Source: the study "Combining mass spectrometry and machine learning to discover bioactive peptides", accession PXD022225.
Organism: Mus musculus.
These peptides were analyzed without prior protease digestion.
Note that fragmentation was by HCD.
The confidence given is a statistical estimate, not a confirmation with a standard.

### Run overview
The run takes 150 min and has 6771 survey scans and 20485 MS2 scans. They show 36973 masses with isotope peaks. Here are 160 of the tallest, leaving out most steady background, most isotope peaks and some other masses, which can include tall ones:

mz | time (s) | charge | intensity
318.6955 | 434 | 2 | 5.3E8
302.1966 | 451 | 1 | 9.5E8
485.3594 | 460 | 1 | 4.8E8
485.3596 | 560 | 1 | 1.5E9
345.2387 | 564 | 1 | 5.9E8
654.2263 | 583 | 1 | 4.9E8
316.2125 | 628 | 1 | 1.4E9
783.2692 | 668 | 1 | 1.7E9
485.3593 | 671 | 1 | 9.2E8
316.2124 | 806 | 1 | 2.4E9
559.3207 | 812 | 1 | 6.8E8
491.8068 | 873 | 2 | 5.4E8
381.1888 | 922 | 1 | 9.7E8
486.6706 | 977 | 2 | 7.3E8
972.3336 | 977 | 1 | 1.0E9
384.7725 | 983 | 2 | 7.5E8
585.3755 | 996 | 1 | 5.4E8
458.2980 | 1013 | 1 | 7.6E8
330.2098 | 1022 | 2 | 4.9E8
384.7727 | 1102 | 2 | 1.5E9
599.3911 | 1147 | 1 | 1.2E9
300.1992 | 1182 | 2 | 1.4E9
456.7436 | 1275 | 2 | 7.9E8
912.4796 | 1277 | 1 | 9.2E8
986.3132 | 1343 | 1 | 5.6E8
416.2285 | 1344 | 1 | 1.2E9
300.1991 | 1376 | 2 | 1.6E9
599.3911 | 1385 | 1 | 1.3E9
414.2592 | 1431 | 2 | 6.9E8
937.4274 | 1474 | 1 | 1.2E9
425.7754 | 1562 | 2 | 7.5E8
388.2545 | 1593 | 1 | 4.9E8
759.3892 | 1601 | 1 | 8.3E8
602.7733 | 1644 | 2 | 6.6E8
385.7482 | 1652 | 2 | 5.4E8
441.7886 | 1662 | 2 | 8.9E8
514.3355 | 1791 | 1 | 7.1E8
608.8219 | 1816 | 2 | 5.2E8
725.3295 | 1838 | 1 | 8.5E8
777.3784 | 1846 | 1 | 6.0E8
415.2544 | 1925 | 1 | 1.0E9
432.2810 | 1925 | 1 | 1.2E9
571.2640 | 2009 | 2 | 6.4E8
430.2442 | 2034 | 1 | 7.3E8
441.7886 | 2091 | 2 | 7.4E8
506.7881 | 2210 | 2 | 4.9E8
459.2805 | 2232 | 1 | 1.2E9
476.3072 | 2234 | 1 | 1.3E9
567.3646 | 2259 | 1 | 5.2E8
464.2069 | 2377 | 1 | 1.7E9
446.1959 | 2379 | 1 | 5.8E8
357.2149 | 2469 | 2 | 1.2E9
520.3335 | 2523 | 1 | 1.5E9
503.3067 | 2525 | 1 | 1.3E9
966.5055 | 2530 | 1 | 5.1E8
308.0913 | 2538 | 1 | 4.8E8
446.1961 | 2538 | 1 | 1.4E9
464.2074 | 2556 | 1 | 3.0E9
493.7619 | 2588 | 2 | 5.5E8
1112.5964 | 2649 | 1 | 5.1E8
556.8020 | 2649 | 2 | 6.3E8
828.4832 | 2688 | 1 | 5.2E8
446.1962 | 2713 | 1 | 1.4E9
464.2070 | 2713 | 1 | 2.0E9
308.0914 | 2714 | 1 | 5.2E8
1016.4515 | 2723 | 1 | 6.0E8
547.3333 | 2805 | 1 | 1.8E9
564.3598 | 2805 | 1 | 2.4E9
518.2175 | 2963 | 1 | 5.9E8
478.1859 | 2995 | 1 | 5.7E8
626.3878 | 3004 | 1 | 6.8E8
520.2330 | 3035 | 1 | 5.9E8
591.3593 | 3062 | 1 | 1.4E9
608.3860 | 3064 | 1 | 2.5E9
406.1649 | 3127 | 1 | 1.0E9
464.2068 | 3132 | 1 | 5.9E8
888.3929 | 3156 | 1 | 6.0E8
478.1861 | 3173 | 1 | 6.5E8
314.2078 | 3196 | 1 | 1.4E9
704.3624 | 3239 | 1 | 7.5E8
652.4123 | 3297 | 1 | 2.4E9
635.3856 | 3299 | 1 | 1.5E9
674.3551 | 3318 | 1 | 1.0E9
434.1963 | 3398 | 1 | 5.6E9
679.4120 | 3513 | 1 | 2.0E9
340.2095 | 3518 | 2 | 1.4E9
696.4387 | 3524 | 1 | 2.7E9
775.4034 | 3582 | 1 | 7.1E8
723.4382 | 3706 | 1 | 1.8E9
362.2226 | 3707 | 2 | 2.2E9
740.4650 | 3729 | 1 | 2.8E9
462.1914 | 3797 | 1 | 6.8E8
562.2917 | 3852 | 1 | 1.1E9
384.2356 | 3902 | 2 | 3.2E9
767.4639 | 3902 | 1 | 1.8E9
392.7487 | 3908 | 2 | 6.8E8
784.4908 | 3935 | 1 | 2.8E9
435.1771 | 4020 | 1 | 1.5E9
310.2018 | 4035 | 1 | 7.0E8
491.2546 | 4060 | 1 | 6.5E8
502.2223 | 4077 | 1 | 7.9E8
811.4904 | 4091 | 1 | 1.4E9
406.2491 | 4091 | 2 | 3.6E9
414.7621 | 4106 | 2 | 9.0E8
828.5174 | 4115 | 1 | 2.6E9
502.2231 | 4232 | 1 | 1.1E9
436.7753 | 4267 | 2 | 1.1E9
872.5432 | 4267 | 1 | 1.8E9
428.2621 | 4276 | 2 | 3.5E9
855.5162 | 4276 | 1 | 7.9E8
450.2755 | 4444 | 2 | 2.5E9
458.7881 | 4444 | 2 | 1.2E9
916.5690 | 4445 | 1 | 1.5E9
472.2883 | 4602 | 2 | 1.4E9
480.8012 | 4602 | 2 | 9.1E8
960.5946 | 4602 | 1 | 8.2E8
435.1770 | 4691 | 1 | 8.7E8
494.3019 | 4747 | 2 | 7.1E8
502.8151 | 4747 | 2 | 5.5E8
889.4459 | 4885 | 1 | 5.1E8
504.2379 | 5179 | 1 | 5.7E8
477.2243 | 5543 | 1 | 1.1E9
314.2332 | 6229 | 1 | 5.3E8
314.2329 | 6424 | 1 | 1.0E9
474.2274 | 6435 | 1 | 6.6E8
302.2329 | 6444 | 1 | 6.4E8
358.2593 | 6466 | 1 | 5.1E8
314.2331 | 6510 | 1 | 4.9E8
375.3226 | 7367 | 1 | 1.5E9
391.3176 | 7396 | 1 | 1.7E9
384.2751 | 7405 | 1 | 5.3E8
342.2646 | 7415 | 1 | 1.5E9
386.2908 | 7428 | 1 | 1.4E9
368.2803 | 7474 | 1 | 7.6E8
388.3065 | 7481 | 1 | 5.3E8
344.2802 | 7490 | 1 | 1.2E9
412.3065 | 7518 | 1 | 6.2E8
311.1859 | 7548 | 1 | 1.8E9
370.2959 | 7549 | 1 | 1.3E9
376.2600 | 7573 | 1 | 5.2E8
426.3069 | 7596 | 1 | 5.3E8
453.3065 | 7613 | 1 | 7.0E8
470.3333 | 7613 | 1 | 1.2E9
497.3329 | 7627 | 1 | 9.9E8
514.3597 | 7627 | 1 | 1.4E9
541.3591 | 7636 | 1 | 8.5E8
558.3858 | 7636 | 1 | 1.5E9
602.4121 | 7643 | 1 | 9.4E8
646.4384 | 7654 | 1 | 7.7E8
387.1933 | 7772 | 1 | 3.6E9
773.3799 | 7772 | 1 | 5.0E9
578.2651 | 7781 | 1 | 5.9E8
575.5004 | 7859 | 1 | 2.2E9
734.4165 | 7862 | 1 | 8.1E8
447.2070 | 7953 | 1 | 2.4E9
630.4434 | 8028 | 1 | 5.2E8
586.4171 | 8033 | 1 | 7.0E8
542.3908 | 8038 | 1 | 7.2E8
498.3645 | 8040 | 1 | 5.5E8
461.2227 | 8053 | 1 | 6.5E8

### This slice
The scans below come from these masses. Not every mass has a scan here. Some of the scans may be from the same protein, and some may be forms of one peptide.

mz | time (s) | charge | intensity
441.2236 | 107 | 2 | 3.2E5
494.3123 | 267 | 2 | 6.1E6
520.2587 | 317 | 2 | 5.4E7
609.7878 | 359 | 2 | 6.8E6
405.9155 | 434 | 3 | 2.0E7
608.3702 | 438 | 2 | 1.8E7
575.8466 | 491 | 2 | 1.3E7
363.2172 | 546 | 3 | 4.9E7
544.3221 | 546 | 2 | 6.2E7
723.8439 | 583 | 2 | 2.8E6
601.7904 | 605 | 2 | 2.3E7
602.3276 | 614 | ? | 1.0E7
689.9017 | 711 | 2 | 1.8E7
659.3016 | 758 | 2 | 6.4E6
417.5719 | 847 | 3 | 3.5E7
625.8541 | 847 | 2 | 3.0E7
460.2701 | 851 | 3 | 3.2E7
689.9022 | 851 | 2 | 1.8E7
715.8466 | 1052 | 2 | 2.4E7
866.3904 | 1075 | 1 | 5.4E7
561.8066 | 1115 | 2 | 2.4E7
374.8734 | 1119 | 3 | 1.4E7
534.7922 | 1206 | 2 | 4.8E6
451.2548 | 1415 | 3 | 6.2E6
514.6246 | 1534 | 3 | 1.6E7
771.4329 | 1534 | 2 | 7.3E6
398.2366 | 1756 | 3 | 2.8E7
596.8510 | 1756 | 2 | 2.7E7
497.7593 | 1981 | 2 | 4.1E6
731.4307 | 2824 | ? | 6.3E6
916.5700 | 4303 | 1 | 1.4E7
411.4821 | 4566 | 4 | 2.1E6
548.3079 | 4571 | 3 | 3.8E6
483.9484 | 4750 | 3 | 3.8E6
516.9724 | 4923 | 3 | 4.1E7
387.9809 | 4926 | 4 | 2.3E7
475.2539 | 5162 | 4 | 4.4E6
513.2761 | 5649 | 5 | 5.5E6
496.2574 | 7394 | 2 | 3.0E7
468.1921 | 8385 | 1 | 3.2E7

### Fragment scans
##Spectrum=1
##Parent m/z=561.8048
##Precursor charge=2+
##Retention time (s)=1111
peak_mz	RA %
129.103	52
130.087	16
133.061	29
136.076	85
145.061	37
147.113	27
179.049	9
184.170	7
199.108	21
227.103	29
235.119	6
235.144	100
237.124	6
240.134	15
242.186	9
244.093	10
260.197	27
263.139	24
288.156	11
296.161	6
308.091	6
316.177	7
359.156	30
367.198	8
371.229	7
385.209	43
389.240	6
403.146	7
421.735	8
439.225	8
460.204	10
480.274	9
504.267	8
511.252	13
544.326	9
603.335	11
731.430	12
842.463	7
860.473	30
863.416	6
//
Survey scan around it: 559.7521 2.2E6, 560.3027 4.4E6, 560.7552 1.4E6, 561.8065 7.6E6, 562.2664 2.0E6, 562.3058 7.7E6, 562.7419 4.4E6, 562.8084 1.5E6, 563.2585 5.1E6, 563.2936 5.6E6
Top candidate: YVEKVDELK (confidence 99%)
Fragment assignments:
129.10,y1-H2O+
130.09,y1-NH3+
136.08,imm(Y)
147.11,y1+
235.14,a2+
242.19,y2-H2O+
260.20,y2+
263.14,b2+
371.23,y3-H2O+
389.24,y3+
421.74,y7-H2O++
480.27,y8++
504.27,y4+
603.34,y5+
731.43,y6+
842.46,y7-H2O+
860.47,y7+
863.42,b7+

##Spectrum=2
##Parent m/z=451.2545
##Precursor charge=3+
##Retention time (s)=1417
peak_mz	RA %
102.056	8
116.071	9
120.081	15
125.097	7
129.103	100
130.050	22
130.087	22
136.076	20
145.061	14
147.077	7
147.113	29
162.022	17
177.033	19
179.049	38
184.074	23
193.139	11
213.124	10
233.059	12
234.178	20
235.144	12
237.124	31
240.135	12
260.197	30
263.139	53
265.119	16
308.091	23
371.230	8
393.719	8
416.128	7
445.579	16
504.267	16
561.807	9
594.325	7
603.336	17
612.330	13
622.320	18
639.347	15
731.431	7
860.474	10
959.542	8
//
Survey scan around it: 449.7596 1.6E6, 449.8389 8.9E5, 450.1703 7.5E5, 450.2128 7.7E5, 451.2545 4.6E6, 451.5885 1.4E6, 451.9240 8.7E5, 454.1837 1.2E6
Relative to scan 1, the neutral mass is about 229.15 Da heavier. Shared peaks include that scan's y1+, y2+, y4+, y5+, y6+ and y7+.
Top candidate: KTYVEKVDELK (confidence 99%)
Fragment assignments:
102.06,imm(E)
129.10,y1-H2O+
130.09,y1-NH3+
136.08,imm(Y)
147.11,y1+
213.12,b2-NH3+
260.20,y2+
371.23,y3-H2O+
445.58,precursor-NH3+++
504.27,y4+
561.81,y9++
594.33,b10-H2O++
603.34,y5+
612.33,y10++
731.43,y6+
860.47,y7+
959.54,y8+

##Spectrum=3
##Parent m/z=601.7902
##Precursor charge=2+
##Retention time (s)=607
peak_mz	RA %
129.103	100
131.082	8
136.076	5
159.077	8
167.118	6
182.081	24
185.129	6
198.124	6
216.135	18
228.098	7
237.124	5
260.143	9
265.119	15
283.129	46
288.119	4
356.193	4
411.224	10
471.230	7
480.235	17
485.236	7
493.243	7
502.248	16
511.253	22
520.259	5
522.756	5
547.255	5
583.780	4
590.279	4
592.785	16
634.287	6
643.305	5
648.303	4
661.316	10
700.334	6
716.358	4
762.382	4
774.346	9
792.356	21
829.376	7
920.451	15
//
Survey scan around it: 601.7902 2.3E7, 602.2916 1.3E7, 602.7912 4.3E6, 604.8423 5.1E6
Top candidate: GTSKESAMKTY (confidence 99%)
Fragment assignments:
131.08,a2+
136.08,imm(Y)
159.08,b2+
182.08,y1+
198.12,internal SK-H2O
216.14,internal SK
228.10,b3-H2O+
260.14,internal MK
265.12,y2-H2O+
283.13,y2+
288.12,internal ESA
356.19,b4-H2O+
411.22,y3+
485.24,b5-H2O+
502.25,b10-H2O++
511.25,b10++
522.76,y9++
590.28,b6+
592.79,precursor-H2O++
643.31,b7-H2O+
661.32,b7+
700.33,y6+
774.35,b8-H2O+
792.36,b8+
829.38,y7+
920.45,b9+

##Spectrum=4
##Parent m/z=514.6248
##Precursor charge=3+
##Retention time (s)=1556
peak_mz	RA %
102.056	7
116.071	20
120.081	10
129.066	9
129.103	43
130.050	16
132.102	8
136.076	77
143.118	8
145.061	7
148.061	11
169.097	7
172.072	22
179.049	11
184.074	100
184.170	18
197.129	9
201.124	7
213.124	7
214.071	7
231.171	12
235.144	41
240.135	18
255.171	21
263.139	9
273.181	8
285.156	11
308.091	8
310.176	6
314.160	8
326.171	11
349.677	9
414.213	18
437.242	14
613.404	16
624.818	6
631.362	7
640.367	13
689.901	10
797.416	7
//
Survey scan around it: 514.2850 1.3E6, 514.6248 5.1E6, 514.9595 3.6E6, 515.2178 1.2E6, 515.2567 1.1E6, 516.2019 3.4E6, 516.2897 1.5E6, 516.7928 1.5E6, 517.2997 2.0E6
Top candidate: YVEKVDELKKKY (confidence 90%)
Fragment assignments:
102.06,imm(E)
136.08,imm(Y)
235.14,a2+
263.14,b2+
310.18,y2+
631.36,y10-H2O++
640.37,y10++
689.90,y11++

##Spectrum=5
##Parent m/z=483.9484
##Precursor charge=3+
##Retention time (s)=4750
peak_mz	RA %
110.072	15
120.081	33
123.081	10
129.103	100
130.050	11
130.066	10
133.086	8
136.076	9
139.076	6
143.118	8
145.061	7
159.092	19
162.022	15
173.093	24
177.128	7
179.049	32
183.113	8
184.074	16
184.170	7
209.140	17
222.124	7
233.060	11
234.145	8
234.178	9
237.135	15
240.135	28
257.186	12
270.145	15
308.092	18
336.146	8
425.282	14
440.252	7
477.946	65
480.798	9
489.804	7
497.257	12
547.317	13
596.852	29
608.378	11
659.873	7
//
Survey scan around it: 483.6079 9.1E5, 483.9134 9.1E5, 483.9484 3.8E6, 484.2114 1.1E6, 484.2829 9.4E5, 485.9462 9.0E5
Top candidate: EKVDELKKKYGI (confidence 99%)
Fragment assignments:
136.08,imm(Y)
240.14,b2-H2O+
425.28,y7++
477.95,precursor-H2O+++
480.80,y8-H2O++
489.80,y8++
547.32,y9++
596.85,y10++
608.38,y5+
659.87,b11++

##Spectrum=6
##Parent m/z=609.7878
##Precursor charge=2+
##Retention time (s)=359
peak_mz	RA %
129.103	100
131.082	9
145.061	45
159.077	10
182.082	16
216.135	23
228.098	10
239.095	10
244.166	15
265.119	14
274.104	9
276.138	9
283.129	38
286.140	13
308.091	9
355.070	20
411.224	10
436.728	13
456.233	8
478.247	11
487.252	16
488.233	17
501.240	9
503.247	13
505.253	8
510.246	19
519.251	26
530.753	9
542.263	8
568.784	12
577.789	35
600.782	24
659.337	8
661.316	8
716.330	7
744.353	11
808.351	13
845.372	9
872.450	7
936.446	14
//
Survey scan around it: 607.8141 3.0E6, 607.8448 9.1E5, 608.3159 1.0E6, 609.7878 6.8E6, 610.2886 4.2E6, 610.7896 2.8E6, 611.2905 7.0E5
Relative to scan 3, this peptide measures about 16.00 Da heavier. Recurring here: scan 3's b2+, b7+, y1+, y2+ and y3+. Moved by the same mass, divided by the ion's charge: that scan's b8+ to 808.35, b9+ to 936.45, b10++ to 519.25, y6+ to 716.33, y7+ to 845.37.
Top candidate: GTSKESAM(ox)KTY (confidence 99%)
Fragment assignments:
131.08,a2+
159.08,b2+
182.08,y1+
228.10,b3-H2O+
265.12,y2-H2O+
283.13,y2+
411.22,y3+
503.25,b5+
510.25,b10-H2O++
519.25,b10++
530.75,y9++
577.79,precursor-CH4SO++
600.78,precursor-H2O++
661.32,b7+
716.33,y6+
744.35,b8-CH4SO+
808.35,b8+
845.37,y7+
872.45,b9-CH4SO+
936.45,b9+

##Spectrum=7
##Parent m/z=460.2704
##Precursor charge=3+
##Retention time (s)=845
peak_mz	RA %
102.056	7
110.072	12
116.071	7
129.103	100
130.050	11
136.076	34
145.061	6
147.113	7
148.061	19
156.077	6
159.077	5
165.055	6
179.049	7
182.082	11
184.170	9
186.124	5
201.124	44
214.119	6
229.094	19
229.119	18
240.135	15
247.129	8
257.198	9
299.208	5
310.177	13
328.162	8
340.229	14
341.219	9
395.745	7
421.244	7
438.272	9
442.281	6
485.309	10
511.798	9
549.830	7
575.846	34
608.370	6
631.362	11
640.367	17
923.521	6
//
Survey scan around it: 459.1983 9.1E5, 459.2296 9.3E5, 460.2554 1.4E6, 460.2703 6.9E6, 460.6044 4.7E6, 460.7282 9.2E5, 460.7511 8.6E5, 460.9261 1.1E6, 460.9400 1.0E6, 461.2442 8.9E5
Top candidate: VEKVDELKKKY (confidence 99%)
Fragment assignments:
102.06,imm(E)
136.08,imm(Y)
182.08,y1+
201.12,a2+
229.12,b2+
257.20,internal KK
310.18,y2+
340.23,y5++
395.75,y6-H2O++
421.24,y3-NH3+
438.27,y3+
511.80,y8++
575.85,y9++
631.36,y10-H2O++
640.37,y10++
923.52,y7+

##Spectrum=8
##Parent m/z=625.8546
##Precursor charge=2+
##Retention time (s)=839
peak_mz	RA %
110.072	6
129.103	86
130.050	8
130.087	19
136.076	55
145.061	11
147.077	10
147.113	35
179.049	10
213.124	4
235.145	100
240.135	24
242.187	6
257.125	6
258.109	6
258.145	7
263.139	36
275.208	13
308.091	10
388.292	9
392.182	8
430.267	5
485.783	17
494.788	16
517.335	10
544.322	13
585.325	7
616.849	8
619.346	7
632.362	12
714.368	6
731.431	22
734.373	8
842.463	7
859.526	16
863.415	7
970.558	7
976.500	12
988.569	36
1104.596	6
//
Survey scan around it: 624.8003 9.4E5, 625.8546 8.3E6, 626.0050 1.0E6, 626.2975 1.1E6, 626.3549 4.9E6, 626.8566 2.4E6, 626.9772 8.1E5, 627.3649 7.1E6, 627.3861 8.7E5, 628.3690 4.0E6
Compared with scan 1, this peptide measures about 128.10 Da heavier. The peaks in common include scan 1's b2+, b7+ and y1+. Shifted by that mass: that scan's y2+ to 388.29 (y3+ here), y3+ to 517.34 (y4+ here), y4+ to 632.36 (y5+ here), y5+ to 731.43 (y6+ here), y6+ to 859.53 (y7+ here).
Top candidate: YVEKVDELKK (confidence 99%)
Fragment assignments:
129.10,y1-H2O+
130.09,y1-NH3+
136.08,imm(Y)
147.11,y1+
235.15,a2+
240.14,internal EK-H2O
242.19,internal LK
258.15,internal EK
263.14,b2+
275.21,y2+
388.29,y3+
392.18,b3+
430.27,y7++
485.78,y8-H2O++
494.79,y8++
517.34,y4+
544.32,y9++
616.85,precursor-H2O++
619.35,b5+
632.36,y5+
731.43,y6+
734.37,b6+
859.53,y7+
863.42,b7+
970.56,y8-H2O+
976.50,b8+
988.57,y8+
1104.60,b9+

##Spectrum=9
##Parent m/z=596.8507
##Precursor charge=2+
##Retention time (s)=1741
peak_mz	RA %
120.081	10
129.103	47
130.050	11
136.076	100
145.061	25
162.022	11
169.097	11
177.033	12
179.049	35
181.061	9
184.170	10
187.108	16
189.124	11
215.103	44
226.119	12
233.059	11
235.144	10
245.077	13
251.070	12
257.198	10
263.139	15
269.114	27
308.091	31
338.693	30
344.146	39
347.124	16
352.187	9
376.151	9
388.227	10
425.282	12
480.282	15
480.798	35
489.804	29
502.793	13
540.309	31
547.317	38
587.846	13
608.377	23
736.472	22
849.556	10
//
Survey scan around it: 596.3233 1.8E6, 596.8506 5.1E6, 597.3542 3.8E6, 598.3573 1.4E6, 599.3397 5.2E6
Against scan 5, the neutral mass is about 257.14 Da lighter. Shared peaks include scan 5's y5+, y7++, y8++ and y9++.
Top candidate: VDELKKKYGI (confidence 99%)
Fragment assignments:
136.08,imm(Y)
187.11,a2+
189.12,y2+
215.10,b2+
245.08,internal DE
257.20,internal KK
344.15,b3+
352.19,y3+
425.28,y7++
480.28,y4+
480.80,y8-H2O++
489.80,y8++
502.79,b8++
547.32,y9++
587.85,precursor-H2O++
608.38,y5+
736.47,y6+
849.56,y7+

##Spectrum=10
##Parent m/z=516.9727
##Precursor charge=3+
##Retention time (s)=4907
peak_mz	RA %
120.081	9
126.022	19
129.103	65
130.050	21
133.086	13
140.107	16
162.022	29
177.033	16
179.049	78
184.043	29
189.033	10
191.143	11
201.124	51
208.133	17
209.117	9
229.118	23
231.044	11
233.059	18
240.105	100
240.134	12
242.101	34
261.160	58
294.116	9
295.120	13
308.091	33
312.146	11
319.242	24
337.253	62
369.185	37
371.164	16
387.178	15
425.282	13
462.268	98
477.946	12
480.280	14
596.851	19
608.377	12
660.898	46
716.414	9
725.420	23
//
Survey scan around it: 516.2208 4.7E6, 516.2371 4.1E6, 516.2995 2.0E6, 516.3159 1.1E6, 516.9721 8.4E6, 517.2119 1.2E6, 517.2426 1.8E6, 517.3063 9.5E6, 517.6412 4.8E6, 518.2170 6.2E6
Compared with scan 5, the neutral mass is about 99.07 Da heavier. Shared peaks include scan 5's y5+, y7++ and y10++.
Top candidate: VEKVDELKKKYGI (confidence 99%)
Fragment assignments:
201.12,a2+
229.12,b2+
425.28,y7++
462.27,b8-H2O++
480.28,y4+
596.85,y10++
608.38,y5+
660.90,y11++
716.41,y12-H2O++
725.42,y12++

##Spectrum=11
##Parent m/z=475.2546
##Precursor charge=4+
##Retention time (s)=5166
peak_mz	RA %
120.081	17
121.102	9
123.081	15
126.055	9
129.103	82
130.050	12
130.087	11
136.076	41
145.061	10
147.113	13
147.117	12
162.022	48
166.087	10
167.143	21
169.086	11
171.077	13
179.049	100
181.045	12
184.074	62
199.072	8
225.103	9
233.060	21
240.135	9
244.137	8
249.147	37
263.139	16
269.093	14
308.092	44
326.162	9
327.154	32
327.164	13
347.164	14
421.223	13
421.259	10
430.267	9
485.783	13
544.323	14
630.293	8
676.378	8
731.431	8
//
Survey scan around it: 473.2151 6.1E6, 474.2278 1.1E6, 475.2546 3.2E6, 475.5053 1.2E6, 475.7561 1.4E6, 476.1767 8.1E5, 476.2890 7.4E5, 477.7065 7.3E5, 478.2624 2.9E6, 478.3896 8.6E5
Relative to scan 8, the neutral mass is about 647.29 Da heavier. Recurring here: scan 8's y1+, y6+, y7++ and y9++.
Top candidate: ESAMKTYVEKVDELKK (confidence 90%)
Fragment assignments:
129.10,y1-H2O+
130.09,y1-NH3+
136.08,imm(Y)
147.11,y1+
199.07,b2-H2O+
421.26,y7-H2O++
430.27,y7++
485.78,y8-H2O++
544.32,y9++
630.29,b6-H2O+
676.38,y11++
731.43,y6+

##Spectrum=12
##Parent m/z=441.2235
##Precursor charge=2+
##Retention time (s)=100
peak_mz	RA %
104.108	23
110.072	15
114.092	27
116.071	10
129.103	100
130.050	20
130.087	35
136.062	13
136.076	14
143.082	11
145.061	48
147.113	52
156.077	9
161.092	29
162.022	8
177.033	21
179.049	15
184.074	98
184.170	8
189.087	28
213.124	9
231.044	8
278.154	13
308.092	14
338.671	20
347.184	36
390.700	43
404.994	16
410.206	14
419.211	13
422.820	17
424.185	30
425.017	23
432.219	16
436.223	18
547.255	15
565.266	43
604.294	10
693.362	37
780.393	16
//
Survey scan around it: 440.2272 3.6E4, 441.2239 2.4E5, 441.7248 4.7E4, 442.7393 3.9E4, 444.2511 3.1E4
Top candidate: TSKESAMK (confidence 99%)
Fragment assignments:
129.10,y1-H2O+
130.09,y1-NH3+
147.11,y1+
161.09,a2+
189.09,b2+
278.15,y2+
338.67,y6-NH3++
347.18,y6++
390.70,y7++
432.22,precursor-H2O++
436.22,y4+
547.26,y5-H2O+
565.27,y5+
604.29,b6+
693.36,y6+
780.39,y7+

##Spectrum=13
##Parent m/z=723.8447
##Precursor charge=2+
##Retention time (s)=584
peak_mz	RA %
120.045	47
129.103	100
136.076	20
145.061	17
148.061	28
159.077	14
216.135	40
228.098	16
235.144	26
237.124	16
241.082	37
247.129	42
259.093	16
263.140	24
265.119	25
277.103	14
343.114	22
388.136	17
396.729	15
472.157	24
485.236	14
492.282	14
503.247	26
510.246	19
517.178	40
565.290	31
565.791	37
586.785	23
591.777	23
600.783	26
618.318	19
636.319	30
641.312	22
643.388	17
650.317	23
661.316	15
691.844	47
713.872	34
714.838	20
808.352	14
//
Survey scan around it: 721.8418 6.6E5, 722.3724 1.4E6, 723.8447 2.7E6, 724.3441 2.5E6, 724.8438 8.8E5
Compared with scan 6, this peptide measures about 228.11 Da heavier. The peaks in common include scan 6's b2+, b5+, b7+ and b8+.
Top candidate: GTSKESAM(ox)KTYVE (confidence 99%)
Fragment assignments:
136.08,imm(Y)
148.06,y1+
159.08,b2+
228.10,b3-H2O+
247.13,y2+
485.24,b5-H2O+
492.28,internal KTYV
503.25,b5+
510.25,b10-H2O++
591.78,b11-H2O++
600.78,b11++
641.31,b12-H2O++
650.32,b12++
661.32,b7+
691.84,precursor-CH4SO++
714.84,precursor-H2O++
808.35,b8+

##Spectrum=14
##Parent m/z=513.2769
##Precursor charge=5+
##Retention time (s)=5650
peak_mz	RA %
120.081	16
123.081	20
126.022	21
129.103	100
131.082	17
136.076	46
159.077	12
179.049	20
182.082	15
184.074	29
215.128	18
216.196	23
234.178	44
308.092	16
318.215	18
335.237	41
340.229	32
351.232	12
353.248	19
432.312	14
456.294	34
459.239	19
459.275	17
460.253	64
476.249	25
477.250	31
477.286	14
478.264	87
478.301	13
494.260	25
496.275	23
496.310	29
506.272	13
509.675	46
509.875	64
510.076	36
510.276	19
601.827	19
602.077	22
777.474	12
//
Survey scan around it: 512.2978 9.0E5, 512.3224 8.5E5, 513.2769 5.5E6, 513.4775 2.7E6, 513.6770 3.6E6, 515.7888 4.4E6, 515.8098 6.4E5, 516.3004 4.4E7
Top candidate: GTSKESAMKTYVEKVDELKKKY (confidence 60%)
Fragment assignments:
131.08,a2+
136.08,imm(Y)
159.08,b2+
182.08,y1+
340.23,y5++
509.68,precursor-H2O^5
509.88,precursor-NH3^5
510.08,precursor-NH3^5 iso1
510.28,precursor-NH3^5 iso2

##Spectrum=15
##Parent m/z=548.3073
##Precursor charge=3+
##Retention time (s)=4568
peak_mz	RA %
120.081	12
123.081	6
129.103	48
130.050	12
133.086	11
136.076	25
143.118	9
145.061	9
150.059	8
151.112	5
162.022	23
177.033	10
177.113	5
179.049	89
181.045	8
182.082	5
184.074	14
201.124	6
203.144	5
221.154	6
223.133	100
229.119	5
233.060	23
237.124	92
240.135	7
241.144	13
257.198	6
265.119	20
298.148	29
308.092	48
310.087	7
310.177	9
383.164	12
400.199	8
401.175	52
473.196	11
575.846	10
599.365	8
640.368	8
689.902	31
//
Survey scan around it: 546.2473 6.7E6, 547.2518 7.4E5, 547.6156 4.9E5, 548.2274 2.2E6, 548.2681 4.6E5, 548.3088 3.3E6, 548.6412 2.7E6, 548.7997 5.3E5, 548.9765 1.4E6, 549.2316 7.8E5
Against scan 4, this peptide measures about 101.05 Da heavier. Shared peaks include that scan's y2+, y10++ and y11++.
Top candidate: TYVEKVDELKKKY (confidence 90%)
Fragment assignments:
136.08,imm(Y)
182.08,y1+
237.12,a2+
265.12,b2+
310.18,y2+
575.85,y9++
640.37,y10++
689.90,y11++

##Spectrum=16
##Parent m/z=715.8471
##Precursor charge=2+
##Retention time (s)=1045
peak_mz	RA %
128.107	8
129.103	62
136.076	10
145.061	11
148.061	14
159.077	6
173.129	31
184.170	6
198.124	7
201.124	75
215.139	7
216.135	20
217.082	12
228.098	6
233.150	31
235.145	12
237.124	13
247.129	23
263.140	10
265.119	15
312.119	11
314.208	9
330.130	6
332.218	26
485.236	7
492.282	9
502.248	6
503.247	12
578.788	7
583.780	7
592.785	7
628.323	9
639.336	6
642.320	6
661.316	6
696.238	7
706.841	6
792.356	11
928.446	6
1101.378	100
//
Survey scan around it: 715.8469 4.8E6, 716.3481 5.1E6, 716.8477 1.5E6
Relative to scan 13, the neutral mass is about 16.00 Da lighter. The peaks in common include scan 13's b2+, b5+, b7+, y1+ and y2+. Shifted by that mass, divided by the ion's charge: that scan's b8+ to 792.36, b11++ to 592.79, b12++ to 642.32.
Top candidate: GTSKESAMKTYVE (confidence 99%)
Fragment assignments:
136.08,imm(Y)
148.06,y1+
159.08,b2+
228.10,b3-H2O+
247.13,y2+
485.24,b5-H2O+
492.28,internal KTYV
502.25,b10-H2O++
503.25,b5+
583.78,b11-H2O++
592.79,b11++
639.34,y5+
642.32,b12++
661.32,b7+
706.84,precursor-H2O++
792.36,b8+
928.45,y8+

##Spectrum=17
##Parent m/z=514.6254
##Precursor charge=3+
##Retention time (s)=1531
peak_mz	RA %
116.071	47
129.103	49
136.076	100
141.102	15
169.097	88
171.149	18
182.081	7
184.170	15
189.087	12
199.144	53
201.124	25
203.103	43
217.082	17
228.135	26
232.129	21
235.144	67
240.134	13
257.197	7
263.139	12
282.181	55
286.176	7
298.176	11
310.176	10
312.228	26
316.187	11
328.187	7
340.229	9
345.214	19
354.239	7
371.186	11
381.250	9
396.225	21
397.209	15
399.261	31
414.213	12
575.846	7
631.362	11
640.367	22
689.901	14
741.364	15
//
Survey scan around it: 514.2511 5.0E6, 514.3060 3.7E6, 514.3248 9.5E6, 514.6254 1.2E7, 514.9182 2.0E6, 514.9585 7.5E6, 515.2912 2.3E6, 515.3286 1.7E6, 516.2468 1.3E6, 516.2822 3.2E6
The same precursor as scan 4 and at about the same time. The peaks in common include that scan's b2+, y2+, y10++ and y11++.
Top candidate: YVEKVDELKKKY (confidence 99%)
Fragment assignments:
136.08,imm(Y)
182.08,y1+
235.14,a2+
263.14,b2+
310.18,y2+
340.23,y5++
575.85,y9++
631.36,y10-H2O++
640.37,y10++
689.90,y11++

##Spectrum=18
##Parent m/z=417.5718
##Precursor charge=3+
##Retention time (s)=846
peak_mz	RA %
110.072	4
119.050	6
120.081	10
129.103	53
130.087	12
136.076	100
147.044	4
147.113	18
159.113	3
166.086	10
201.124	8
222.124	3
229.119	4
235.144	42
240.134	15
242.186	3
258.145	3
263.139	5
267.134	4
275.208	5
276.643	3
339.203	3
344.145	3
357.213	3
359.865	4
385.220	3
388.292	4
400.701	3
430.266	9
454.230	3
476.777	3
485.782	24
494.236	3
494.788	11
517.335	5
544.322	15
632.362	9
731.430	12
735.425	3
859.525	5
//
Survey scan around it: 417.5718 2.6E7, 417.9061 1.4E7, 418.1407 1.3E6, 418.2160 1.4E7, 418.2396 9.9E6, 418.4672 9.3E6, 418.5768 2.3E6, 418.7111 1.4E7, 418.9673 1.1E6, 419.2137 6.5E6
The same neutral mass as scan 8, in a different charge state and at about the same time. The peaks in common include that scan's y3+, y4+, y5+, y6+, y7+, y7++, y8++ and y9++.
Top candidate: YVEKVDELKK (confidence 99%)
Fragment assignments:
129.10,y1-H2O+
130.09,y1-NH3+
136.08,imm(Y)
147.11,y1+
201.12,internal VE-CO
229.12,internal VE
235.14,a2+
240.13,internal EK-H2O
242.19,internal LK
258.15,internal EK
263.14,b2+
275.21,y2+
344.15,internal VDE
357.21,y6-H2O++
388.29,y3+
430.27,y7++
485.78,y8-H2O++
494.79,y8++
517.34,y4+
544.32,y9++
632.36,y5+
731.43,y6+
859.53,y7+

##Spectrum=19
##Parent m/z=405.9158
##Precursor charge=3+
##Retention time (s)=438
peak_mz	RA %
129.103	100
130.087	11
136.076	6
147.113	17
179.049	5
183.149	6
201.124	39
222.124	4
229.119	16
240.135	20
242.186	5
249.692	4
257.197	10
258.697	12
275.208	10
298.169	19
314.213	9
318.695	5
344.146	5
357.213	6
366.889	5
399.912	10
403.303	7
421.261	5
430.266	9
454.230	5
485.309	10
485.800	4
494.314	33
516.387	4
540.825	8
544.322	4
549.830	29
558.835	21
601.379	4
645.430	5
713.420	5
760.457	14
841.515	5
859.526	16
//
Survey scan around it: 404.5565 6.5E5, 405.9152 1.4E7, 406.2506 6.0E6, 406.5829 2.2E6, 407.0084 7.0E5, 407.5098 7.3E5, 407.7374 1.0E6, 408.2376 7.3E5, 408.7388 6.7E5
Relative to scan 7, this peptide measures about 163.06 Da lighter. Shared peaks include that scan's b2+. Shifted by that mass, divided by the ion's charge: scan 7's y2+ to 147.11 (y1+ here), y3+ to 275.21 (y2+ here), y5++ to 258.70 (y4++ here), y7+ to 760.46 (y6+ here), y8++ to 430.27 (y7++ here).
Top candidate: VEKVDELKKK (confidence 99%)
Fragment assignments:
129.10,y1-H2O+
130.09,y1-NH3+
147.11,y1+
201.12,a2+
229.12,b2+
242.19,internal LK
257.20,y2-H2O+
258.70,y4++
275.21,y2+
314.21,y5-H2O++
344.15,internal VDE
357.21,b3+
399.91,precursor-H2O+++
403.30,y3+
421.26,y7-H2O++
430.27,y7++
485.31,y8-H2O++
485.80,y8-NH3++
494.31,y8++
516.39,y4+
549.83,y9-H2O++
558.84,y9++
645.43,y5+
760.46,y6+
841.52,y7-H2O+
859.53,y7+

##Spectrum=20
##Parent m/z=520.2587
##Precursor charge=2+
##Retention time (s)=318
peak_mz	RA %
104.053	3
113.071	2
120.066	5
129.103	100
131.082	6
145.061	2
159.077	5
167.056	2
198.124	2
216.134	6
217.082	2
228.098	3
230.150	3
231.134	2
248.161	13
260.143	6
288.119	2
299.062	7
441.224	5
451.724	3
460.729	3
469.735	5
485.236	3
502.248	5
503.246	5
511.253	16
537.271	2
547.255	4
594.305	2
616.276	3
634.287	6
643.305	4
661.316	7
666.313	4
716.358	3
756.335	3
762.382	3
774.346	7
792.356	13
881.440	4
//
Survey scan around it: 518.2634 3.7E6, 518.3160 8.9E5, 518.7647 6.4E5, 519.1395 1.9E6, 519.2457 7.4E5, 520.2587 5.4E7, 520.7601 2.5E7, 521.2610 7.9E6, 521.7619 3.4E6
Relative to scan 3, the neutral mass is about 163.06 Da lighter. The peaks in common include that scan's b2+, b7+ and b8+. Shifted by that mass, divided by the ion's charge: that scan's y2+ to 120.07 (y1+ here), y3+ to 248.16 (y2+ here), y6+ to 537.27 (y5+ here), y7+ to 666.31 (y6+ here), y9++ to 441.22 (y8++ here).
Top candidate: GTSKESAMKT (confidence 99%)
Fragment assignments:
104.05,imm(M)
120.07,y1+
131.08,a2+
159.08,b2+
198.12,internal SK-H2O
216.13,internal SK
217.08,internal ES
228.10,b3-H2O+
230.15,y2-H2O+
231.13,y2-NH3+
248.16,y2+
260.14,internal MK
288.12,internal ESA
441.22,y8++
451.72,b9-H2O++
460.73,b9++
485.24,b5-H2O+
503.25,b5+
511.25,precursor-H2O++
537.27,y5+
643.31,b7-H2O+
661.32,b7+
666.31,y6+
774.35,b8-H2O+
792.36,b8+
881.44,y8+

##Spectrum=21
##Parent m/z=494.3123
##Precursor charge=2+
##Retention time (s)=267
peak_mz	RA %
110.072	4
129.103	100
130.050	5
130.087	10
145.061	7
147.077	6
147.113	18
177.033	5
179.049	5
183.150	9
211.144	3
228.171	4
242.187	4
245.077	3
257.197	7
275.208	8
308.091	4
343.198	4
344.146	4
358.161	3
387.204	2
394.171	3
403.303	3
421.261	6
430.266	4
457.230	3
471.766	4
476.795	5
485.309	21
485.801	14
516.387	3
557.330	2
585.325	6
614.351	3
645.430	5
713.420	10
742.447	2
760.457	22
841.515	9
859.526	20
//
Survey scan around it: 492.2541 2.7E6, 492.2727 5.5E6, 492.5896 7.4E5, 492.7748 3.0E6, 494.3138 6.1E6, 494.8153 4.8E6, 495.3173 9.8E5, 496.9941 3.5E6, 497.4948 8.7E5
Against scan 19, the neutral mass is about 228.12 Da lighter. Recurring here: that scan's y1+, y2+, y3+, y4+, y5+, y6+, y7+ and y7++.
Top candidate: KVDELKKK (confidence 99%)
Fragment assignments:
129.10,y1-H2O+
130.09,y1-NH3+
147.11,y1+
211.14,b2-NH3+
228.17,b2+
242.19,internal LK
245.08,internal DE
257.20,y2-H2O+
275.21,y2+
343.20,b3+
344.15,internal VDE
358.16,internal DEL
403.30,y3+
421.26,b7++
430.27,y7++
457.23,internal VDEL
485.31,precursor-H2O++
485.80,precursor-NH3++
516.39,y4+
557.33,a5+
585.33,b5+
645.43,y5+
713.42,b6+
742.45,y6-H2O+
760.46,y6+
841.52,b7+
859.53,y7+

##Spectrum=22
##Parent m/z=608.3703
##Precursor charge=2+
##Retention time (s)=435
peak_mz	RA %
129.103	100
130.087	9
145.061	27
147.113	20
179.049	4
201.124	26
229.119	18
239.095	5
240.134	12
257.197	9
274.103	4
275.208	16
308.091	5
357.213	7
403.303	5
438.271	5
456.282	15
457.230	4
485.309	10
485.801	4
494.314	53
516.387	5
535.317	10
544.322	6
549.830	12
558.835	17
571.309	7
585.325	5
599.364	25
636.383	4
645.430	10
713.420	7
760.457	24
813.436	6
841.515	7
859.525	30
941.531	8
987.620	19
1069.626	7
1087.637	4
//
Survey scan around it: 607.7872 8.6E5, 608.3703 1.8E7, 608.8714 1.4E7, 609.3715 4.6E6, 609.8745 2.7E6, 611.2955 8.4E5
The same neutral mass as scan 19, in a different charge state and at about the same time. Shared peaks include scan 19's y2+, y3+, y4+, y5+, y6+, y7+, y8++ and y9++.
Top candidate: VEKVDELKKK (confidence 99%)
Fragment assignments:
129.10,y1-H2O+
130.09,y1-NH3+
147.11,y1+
201.12,a2+
229.12,b2+
257.20,y2-H2O+
275.21,y2+
357.21,b3+
403.30,y3+
438.27,b4-H2O+
456.28,b4+
457.23,internal VDEL
485.31,y8-H2O++
485.80,y8-NH3++
494.31,y8++
516.39,y4+
535.32,b9++
549.83,y9-H2O++
558.84,y9++
571.31,b5+
599.36,precursor-H2O++
645.43,y5+
760.46,y6+
813.44,b7+
841.52,y7-H2O+
859.53,y7+
941.53,b8+
987.62,y8+
1069.63,b9+

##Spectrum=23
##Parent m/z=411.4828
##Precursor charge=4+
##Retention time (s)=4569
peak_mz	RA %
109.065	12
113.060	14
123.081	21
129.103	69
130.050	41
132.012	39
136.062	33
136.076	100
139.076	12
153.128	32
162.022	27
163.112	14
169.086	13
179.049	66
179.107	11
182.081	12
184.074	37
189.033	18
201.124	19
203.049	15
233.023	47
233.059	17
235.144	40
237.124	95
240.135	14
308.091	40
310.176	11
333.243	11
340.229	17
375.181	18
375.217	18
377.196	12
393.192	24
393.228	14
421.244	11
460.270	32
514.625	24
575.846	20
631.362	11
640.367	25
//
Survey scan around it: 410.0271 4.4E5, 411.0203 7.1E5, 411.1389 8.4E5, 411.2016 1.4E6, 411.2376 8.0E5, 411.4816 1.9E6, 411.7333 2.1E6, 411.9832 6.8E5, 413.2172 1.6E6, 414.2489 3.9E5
The same neutral mass as scan 15, in a different charge state and at about the same time. Shared peaks include that scan's y1+, y2+, y9++ and y10++.
Top candidate: TYVEKVDELKKKY (confidence 99%)
Fragment assignments:
136.08,imm(Y)
182.08,y1+
237.12,a2+
310.18,y2+
340.23,y5++
421.24,y3-NH3+
460.27,y11+++
514.63,y12+++
575.85,y9++
631.36,y10-H2O++
640.37,y10++

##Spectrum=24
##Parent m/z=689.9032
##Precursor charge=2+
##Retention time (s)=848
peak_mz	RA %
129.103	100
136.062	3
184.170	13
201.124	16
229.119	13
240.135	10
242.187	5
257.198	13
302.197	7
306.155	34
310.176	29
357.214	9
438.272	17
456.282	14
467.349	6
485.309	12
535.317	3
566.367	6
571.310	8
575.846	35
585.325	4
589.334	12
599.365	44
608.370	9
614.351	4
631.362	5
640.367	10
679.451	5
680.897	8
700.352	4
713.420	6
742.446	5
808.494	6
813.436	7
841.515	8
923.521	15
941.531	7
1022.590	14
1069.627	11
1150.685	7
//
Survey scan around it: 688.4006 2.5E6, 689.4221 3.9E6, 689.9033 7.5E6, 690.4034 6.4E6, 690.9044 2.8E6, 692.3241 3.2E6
The same neutral mass as scan 7, in a different charge state and at about the same time. Recurring here: that scan's b2+, y2+, y3+, y7+, y9++ and y10++.
Top candidate: VEKVDELKKKY (confidence 99%)
Fragment assignments:
201.12,a2+
229.12,b2+
242.19,internal LK
257.20,internal KK
310.18,y2+
357.21,b3+
438.27,y3+
456.28,b4+
535.32,b9++
566.37,y4+
571.31,b5+
575.85,y9++
599.37,b10++
631.36,y10-H2O++
640.37,y10++
679.45,y5+
680.90,precursor-H2O++
700.35,b6+
808.49,y6+
813.44,b7+
923.52,y7+
941.53,b8+
1022.59,y8+
1069.63,b9+
1150.69,y9+

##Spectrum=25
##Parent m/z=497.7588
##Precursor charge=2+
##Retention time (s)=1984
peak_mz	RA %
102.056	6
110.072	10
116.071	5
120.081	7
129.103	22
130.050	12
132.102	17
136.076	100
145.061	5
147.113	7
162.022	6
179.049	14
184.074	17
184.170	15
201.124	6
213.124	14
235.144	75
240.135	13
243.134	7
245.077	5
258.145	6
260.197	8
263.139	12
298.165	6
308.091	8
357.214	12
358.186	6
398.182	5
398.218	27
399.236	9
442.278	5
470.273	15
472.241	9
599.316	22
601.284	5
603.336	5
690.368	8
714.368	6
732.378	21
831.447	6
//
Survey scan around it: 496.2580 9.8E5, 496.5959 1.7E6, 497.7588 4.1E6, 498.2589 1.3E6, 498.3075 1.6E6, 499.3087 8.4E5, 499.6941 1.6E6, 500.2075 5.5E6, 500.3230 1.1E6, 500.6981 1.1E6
Compared with scan 1, this peptide measures about 128.09 Da lighter. Shared peaks include that scan's b2+. Moved by the same mass: scan 1's y2+ to 132.10 (y1+ here), y6+ to 603.34 (y5+ here), y7+ to 732.38 (y6+ here).
Top candidate: YVEKVDEL (confidence 90%)
Fragment assignments:
102.06,imm(E)
132.10,y1+
136.08,imm(Y)
235.14,a2+
240.14,internal EK-H2O
243.13,y2-H2O+
245.08,internal DE
258.15,internal EK
263.14,b2+
357.21,internal VEK
472.24,internal EKVD
603.34,y5+
714.37,y6-H2O+
732.38,y6+
831.45,y7+

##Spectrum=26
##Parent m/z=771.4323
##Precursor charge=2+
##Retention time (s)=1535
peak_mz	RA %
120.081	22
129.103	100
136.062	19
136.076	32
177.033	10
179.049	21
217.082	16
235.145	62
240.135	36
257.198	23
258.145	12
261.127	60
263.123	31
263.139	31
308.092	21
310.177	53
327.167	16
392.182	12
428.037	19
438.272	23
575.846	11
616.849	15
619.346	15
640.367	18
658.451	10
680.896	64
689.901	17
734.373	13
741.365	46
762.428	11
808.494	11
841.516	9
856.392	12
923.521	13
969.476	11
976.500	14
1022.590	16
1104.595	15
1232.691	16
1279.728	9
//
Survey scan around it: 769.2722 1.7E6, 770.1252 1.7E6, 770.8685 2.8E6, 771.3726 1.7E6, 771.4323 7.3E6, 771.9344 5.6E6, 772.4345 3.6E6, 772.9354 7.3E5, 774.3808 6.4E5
Same neutral mass as scan 4, in a different charge state and at about the same time. The peaks in common include scan 4's b2+, y2+, y10++ and y11++.
Top candidate: YVEKVDELKKKY (confidence 99%)
Fragment assignments:
136.08,imm(Y)
235.15,a2+
240.14,internal EK-H2O
257.20,internal KK
258.15,internal EK
263.14,b2+
310.18,y2+
392.18,b3+
438.27,y3+
575.85,y9++
616.85,b10++
619.35,b5+
640.37,y10++
680.90,b11++
689.90,y11++
734.37,b6+
762.43,precursor-H2O++
808.49,y6+
923.52,y7+
976.50,b8+
1022.59,y8+
1104.60,b9+
1232.69,b10+
1279.73,y10+

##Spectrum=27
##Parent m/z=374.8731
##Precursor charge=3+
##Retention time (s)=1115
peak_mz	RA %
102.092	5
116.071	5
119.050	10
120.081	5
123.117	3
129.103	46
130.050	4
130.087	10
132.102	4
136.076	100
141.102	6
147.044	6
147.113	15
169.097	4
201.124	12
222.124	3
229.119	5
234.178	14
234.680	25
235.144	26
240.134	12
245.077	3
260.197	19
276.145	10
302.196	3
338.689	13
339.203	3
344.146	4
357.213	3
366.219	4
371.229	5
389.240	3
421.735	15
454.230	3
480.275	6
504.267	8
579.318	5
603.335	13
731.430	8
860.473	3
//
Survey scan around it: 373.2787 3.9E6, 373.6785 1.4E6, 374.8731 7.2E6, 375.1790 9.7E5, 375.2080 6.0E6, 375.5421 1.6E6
Same neutral mass as scan 1, at another charge and at about the same time. Shared peaks include scan 1's y1+, y2+, y3+, y4+, y5+, y6+, y7+ and y8++.
Top candidate: YVEKVDELK (confidence 99%)
Fragment assignments:
129.10,y1-H2O+
130.09,y1-NH3+
136.08,imm(Y)
147.11,y1+
201.12,internal VE-CO
229.12,internal VE
235.14,a2+
245.08,internal DE
260.20,y2+
344.15,internal VDE
357.21,y6-H2O++
366.22,y6++
371.23,y3-H2O+
389.24,y3+
421.74,y7-H2O++
480.28,y8++
504.27,y4+
603.34,y5+
731.43,y6+
860.47,y7+

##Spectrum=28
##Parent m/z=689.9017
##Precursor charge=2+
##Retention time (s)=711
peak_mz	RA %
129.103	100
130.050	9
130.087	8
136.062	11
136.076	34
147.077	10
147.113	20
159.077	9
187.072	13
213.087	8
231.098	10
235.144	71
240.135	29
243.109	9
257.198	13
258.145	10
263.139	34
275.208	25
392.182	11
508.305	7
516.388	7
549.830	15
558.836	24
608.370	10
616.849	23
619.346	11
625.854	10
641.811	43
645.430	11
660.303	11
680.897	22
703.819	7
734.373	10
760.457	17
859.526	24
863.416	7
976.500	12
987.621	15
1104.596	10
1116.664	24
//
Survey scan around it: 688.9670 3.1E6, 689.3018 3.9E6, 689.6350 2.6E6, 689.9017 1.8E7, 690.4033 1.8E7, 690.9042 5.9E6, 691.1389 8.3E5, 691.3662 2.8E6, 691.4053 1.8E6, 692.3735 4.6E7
Compared with scan 8, the neutral mass is about 128.09 Da heavier. The peaks in common include scan 8's b3+, b5+, b6+, b7+, b8+, b9+, y1+ and y2+. Shifted by that mass: that scan's y3+ to 516.39 (y4+ here), y4+ to 645.43 (y5+ here), y5+ to 760.46 (y6+ here), y6+ to 859.53 (y7+ here), y7+ to 987.62 (y8+ here).
Top candidate: YVEKVDELKKK (confidence 99%)
Fragment assignments:
129.10,y1-H2O+
130.09,y1-NH3+
136.08,imm(Y)
147.11,y1+
235.14,a2+
240.14,internal EK-H2O
257.20,y2-H2O+
258.15,internal EK
263.14,b2+
275.21,y2+
392.18,b3+
516.39,y4+
549.83,y9-H2O++
558.84,y9++
608.37,y10++
616.85,b10++
619.35,b5+
645.43,y5+
680.90,precursor-H2O++
734.37,b6+
760.46,y6+
859.53,y7+
863.42,b7+
976.50,b8+
987.62,y8+
1104.60,b9+
1116.66,y9+

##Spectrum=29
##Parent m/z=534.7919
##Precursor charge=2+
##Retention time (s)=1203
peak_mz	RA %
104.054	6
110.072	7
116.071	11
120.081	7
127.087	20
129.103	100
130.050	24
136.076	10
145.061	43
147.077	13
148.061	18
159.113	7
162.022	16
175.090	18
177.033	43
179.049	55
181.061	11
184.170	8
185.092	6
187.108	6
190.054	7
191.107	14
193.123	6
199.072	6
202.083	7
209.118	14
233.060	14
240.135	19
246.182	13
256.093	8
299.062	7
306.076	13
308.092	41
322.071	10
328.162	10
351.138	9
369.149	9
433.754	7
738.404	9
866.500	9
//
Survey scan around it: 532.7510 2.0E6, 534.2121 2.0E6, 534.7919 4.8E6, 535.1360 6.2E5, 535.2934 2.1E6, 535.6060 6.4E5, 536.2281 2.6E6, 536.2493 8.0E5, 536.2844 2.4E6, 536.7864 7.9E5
Top candidate: AMKTYVEKV (confidence 90%)
Fragment assignments:
104.05,imm(M)
136.08,imm(Y)
175.09,a2+
246.18,y2+
433.75,y7++
738.40,y6+
866.50,y7+

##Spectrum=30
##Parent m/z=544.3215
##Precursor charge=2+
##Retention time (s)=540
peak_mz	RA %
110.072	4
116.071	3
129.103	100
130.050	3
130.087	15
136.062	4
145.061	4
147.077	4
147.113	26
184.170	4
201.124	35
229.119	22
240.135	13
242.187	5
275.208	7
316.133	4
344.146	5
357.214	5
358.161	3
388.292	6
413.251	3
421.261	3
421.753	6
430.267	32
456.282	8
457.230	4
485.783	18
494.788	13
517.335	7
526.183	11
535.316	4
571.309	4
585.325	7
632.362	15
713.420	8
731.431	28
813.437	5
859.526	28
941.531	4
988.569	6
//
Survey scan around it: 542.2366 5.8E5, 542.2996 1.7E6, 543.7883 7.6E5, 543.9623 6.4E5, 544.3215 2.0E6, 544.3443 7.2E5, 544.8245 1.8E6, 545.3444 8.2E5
Compared with scan 19, this peptide measures about 128.10 Da lighter. Shared peaks include that scan's b2+, b3+, y1+ and y2+. Moved by the same mass, divided by the ion's charge: that scan's y4+ to 388.29 (y3+ here), y5+ to 517.34 (y4+ here), y6+ to 632.36 (y5+ here), y7+ to 731.43 (y6+ here), y8++ to 430.27 (y7++ here).
Top candidate: VEKVDELKK (confidence 99%)
Fragment assignments:
129.10,y1-H2O+
130.09,y1-NH3+
147.11,y1+
201.12,a2+
229.12,b2+
242.19,internal LK
275.21,y2+
344.15,internal VDE
357.21,b3+
358.16,internal DEL
388.29,y3+
421.26,y7-H2O++
421.75,y7-NH3++
430.27,y7++
456.28,b4+
457.23,internal VDEL
485.78,y8-H2O++
494.79,y8++
517.34,y4+
535.32,precursor-H2O++
571.31,b5+
632.36,y5+
713.42,y6-H2O+
731.43,y6+
813.44,b7+
859.53,y7+
941.53,b8+
988.57,y8+

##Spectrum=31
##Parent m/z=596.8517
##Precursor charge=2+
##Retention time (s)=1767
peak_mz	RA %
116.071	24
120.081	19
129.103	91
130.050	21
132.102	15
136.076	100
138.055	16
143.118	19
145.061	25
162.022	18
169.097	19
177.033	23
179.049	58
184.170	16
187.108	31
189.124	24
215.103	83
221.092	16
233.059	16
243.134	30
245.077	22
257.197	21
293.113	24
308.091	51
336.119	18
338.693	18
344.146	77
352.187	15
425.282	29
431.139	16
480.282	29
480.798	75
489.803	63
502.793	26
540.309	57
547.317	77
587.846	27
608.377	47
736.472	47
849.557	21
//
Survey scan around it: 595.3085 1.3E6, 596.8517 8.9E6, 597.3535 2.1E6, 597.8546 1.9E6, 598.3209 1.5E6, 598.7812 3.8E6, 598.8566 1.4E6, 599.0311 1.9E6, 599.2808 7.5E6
Same precursor as scan 9 and at about the same time. The peaks in common include scan 9's y3+, y4+, y5+, y6+, y7+, y7++, y8++ and y9++.
Top candidate: VDELKKKYGI (confidence 99%)
Fragment assignments:
132.10,y1+
136.08,imm(Y)
187.11,a2+
189.12,y2+
215.10,b2+
221.09,internal YG
243.13,internal EL
245.08,internal DE
257.20,internal KK
344.15,b3+
352.19,y3+
425.28,y7++
480.28,y4+
480.80,y8-H2O++
489.80,y8++
502.79,b8++
547.32,y9++
587.85,precursor-H2O++
608.38,y5+
736.47,y6+
849.56,y7+

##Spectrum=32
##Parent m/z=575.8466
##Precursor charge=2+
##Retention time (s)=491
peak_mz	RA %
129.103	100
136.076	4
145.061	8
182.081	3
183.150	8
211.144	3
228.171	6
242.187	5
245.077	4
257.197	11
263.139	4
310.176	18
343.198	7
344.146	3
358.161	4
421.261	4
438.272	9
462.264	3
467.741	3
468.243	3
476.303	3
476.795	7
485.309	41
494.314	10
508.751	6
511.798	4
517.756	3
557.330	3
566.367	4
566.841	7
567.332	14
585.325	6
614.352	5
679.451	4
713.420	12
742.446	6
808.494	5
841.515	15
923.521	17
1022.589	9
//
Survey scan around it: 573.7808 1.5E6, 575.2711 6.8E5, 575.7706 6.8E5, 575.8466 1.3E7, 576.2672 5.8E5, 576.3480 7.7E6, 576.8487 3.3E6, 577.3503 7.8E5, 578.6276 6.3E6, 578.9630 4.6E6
Relative to scan 21, the neutral mass is about 163.07 Da heavier. The peaks in common include scan 21's b2+, b3+, b5+, b6+, b7+ and b7++. Shifted by that mass: that scan's y1+ to 310.18 (y2+ here), y2+ to 438.27 (y3+ here), y3+ to 566.37 (y4+ here), y4+ to 679.45 (y5+ here), y5+ to 808.49 (y6+ here).
Top candidate: KVDELKKKY (confidence 99%)
Fragment assignments:
136.08,imm(Y)
182.08,y1+
211.14,b2-NH3+
228.17,b2+
242.19,internal LK
245.08,internal DE
257.20,internal KK
310.18,y2+
343.20,b3+
344.15,internal VDE
358.16,internal DEL
421.26,b7++
438.27,y3+
462.26,y7++
476.30,b8-H2O++
476.80,b8-NH3++
485.31,b8++
511.80,y8++
557.33,a5+
566.37,y4+
566.84,precursor-H2O++
567.33,precursor-NH3++
585.33,b5+
679.45,y5+
713.42,b6+
808.49,y6+
841.52,b7+
923.52,y7+
1022.59,y8+

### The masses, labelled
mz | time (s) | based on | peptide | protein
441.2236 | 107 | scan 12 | TSKESAMK | Dbi
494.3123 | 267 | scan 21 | KVDELKKK | Dbi
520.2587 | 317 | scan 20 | GTSKESAMKT | Dbi
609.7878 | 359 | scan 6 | GTSKESAM(ox)KTY | Dbi
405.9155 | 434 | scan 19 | VEKVDELKKK | Dbi
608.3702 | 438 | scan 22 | VEKVDELKKK | Dbi
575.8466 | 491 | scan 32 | KVDELKKKY | Dbi
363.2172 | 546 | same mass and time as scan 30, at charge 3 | VEKVDELKK | Dbi
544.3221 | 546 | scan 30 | VEKVDELKK | Dbi
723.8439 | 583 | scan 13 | GTSKESAM(ox)KTYVE | Dbi
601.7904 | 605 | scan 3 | GTSKESAMKTY | Dbi
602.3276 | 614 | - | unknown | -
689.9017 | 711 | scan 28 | YVEKVDELKKK | Dbi
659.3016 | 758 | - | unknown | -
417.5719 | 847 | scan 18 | YVEKVDELKK | Dbi
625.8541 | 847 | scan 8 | YVEKVDELKK | Dbi
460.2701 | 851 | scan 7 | VEKVDELKKKY | Dbi
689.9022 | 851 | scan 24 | VEKVDELKKKY | Dbi
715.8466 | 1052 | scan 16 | GTSKESAMKTYVE | Dbi
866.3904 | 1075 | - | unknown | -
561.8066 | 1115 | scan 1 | YVEKVDELK | Dbi
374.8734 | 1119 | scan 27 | YVEKVDELK | Dbi
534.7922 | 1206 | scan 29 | AMKTYVEKV | Dbi
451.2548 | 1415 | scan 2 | KTYVEKVDELK | Dbi
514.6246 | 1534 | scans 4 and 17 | YVEKVDELKKKY | Dbi
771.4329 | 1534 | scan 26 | YVEKVDELKKKY | Dbi
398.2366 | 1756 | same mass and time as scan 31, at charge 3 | VDELKKKYGI | Dbi
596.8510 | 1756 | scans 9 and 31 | VDELKKKYGI | Dbi
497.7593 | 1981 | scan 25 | YVEKVDEL | Dbi
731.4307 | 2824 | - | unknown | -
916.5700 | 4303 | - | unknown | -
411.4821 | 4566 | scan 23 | TYVEKVDELKKKY | Dbi
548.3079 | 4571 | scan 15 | TYVEKVDELKKKY | Dbi
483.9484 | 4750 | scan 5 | EKVDELKKKYGI | Dbi
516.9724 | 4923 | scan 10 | VEKVDELKKKYGI | Dbi
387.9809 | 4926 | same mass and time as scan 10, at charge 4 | VEKVDELKKKYGI | Dbi
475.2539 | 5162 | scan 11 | ESAMKTYVEKVDELKK | Dbi
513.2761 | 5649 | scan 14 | GTSKESAMKTYVEKVDELKKKY (uncertain) | Dbi, if the peptide is right
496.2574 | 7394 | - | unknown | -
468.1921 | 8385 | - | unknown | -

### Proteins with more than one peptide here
- Scans 1, 2, 3, 4, 5, 6, 7, 8, 9, 10, 11, 12, 13, 15, 16, 17, 18, 19, 20, 21, 22, 23, 24, 25, 26, 27, 28, 29, 30, 31 and 32: 21 peptides of Acyl-CoA-binding protein (Dbi, P31786). These scans cover residues 64-87 of its 87 residues. Scan 14 may belong here too.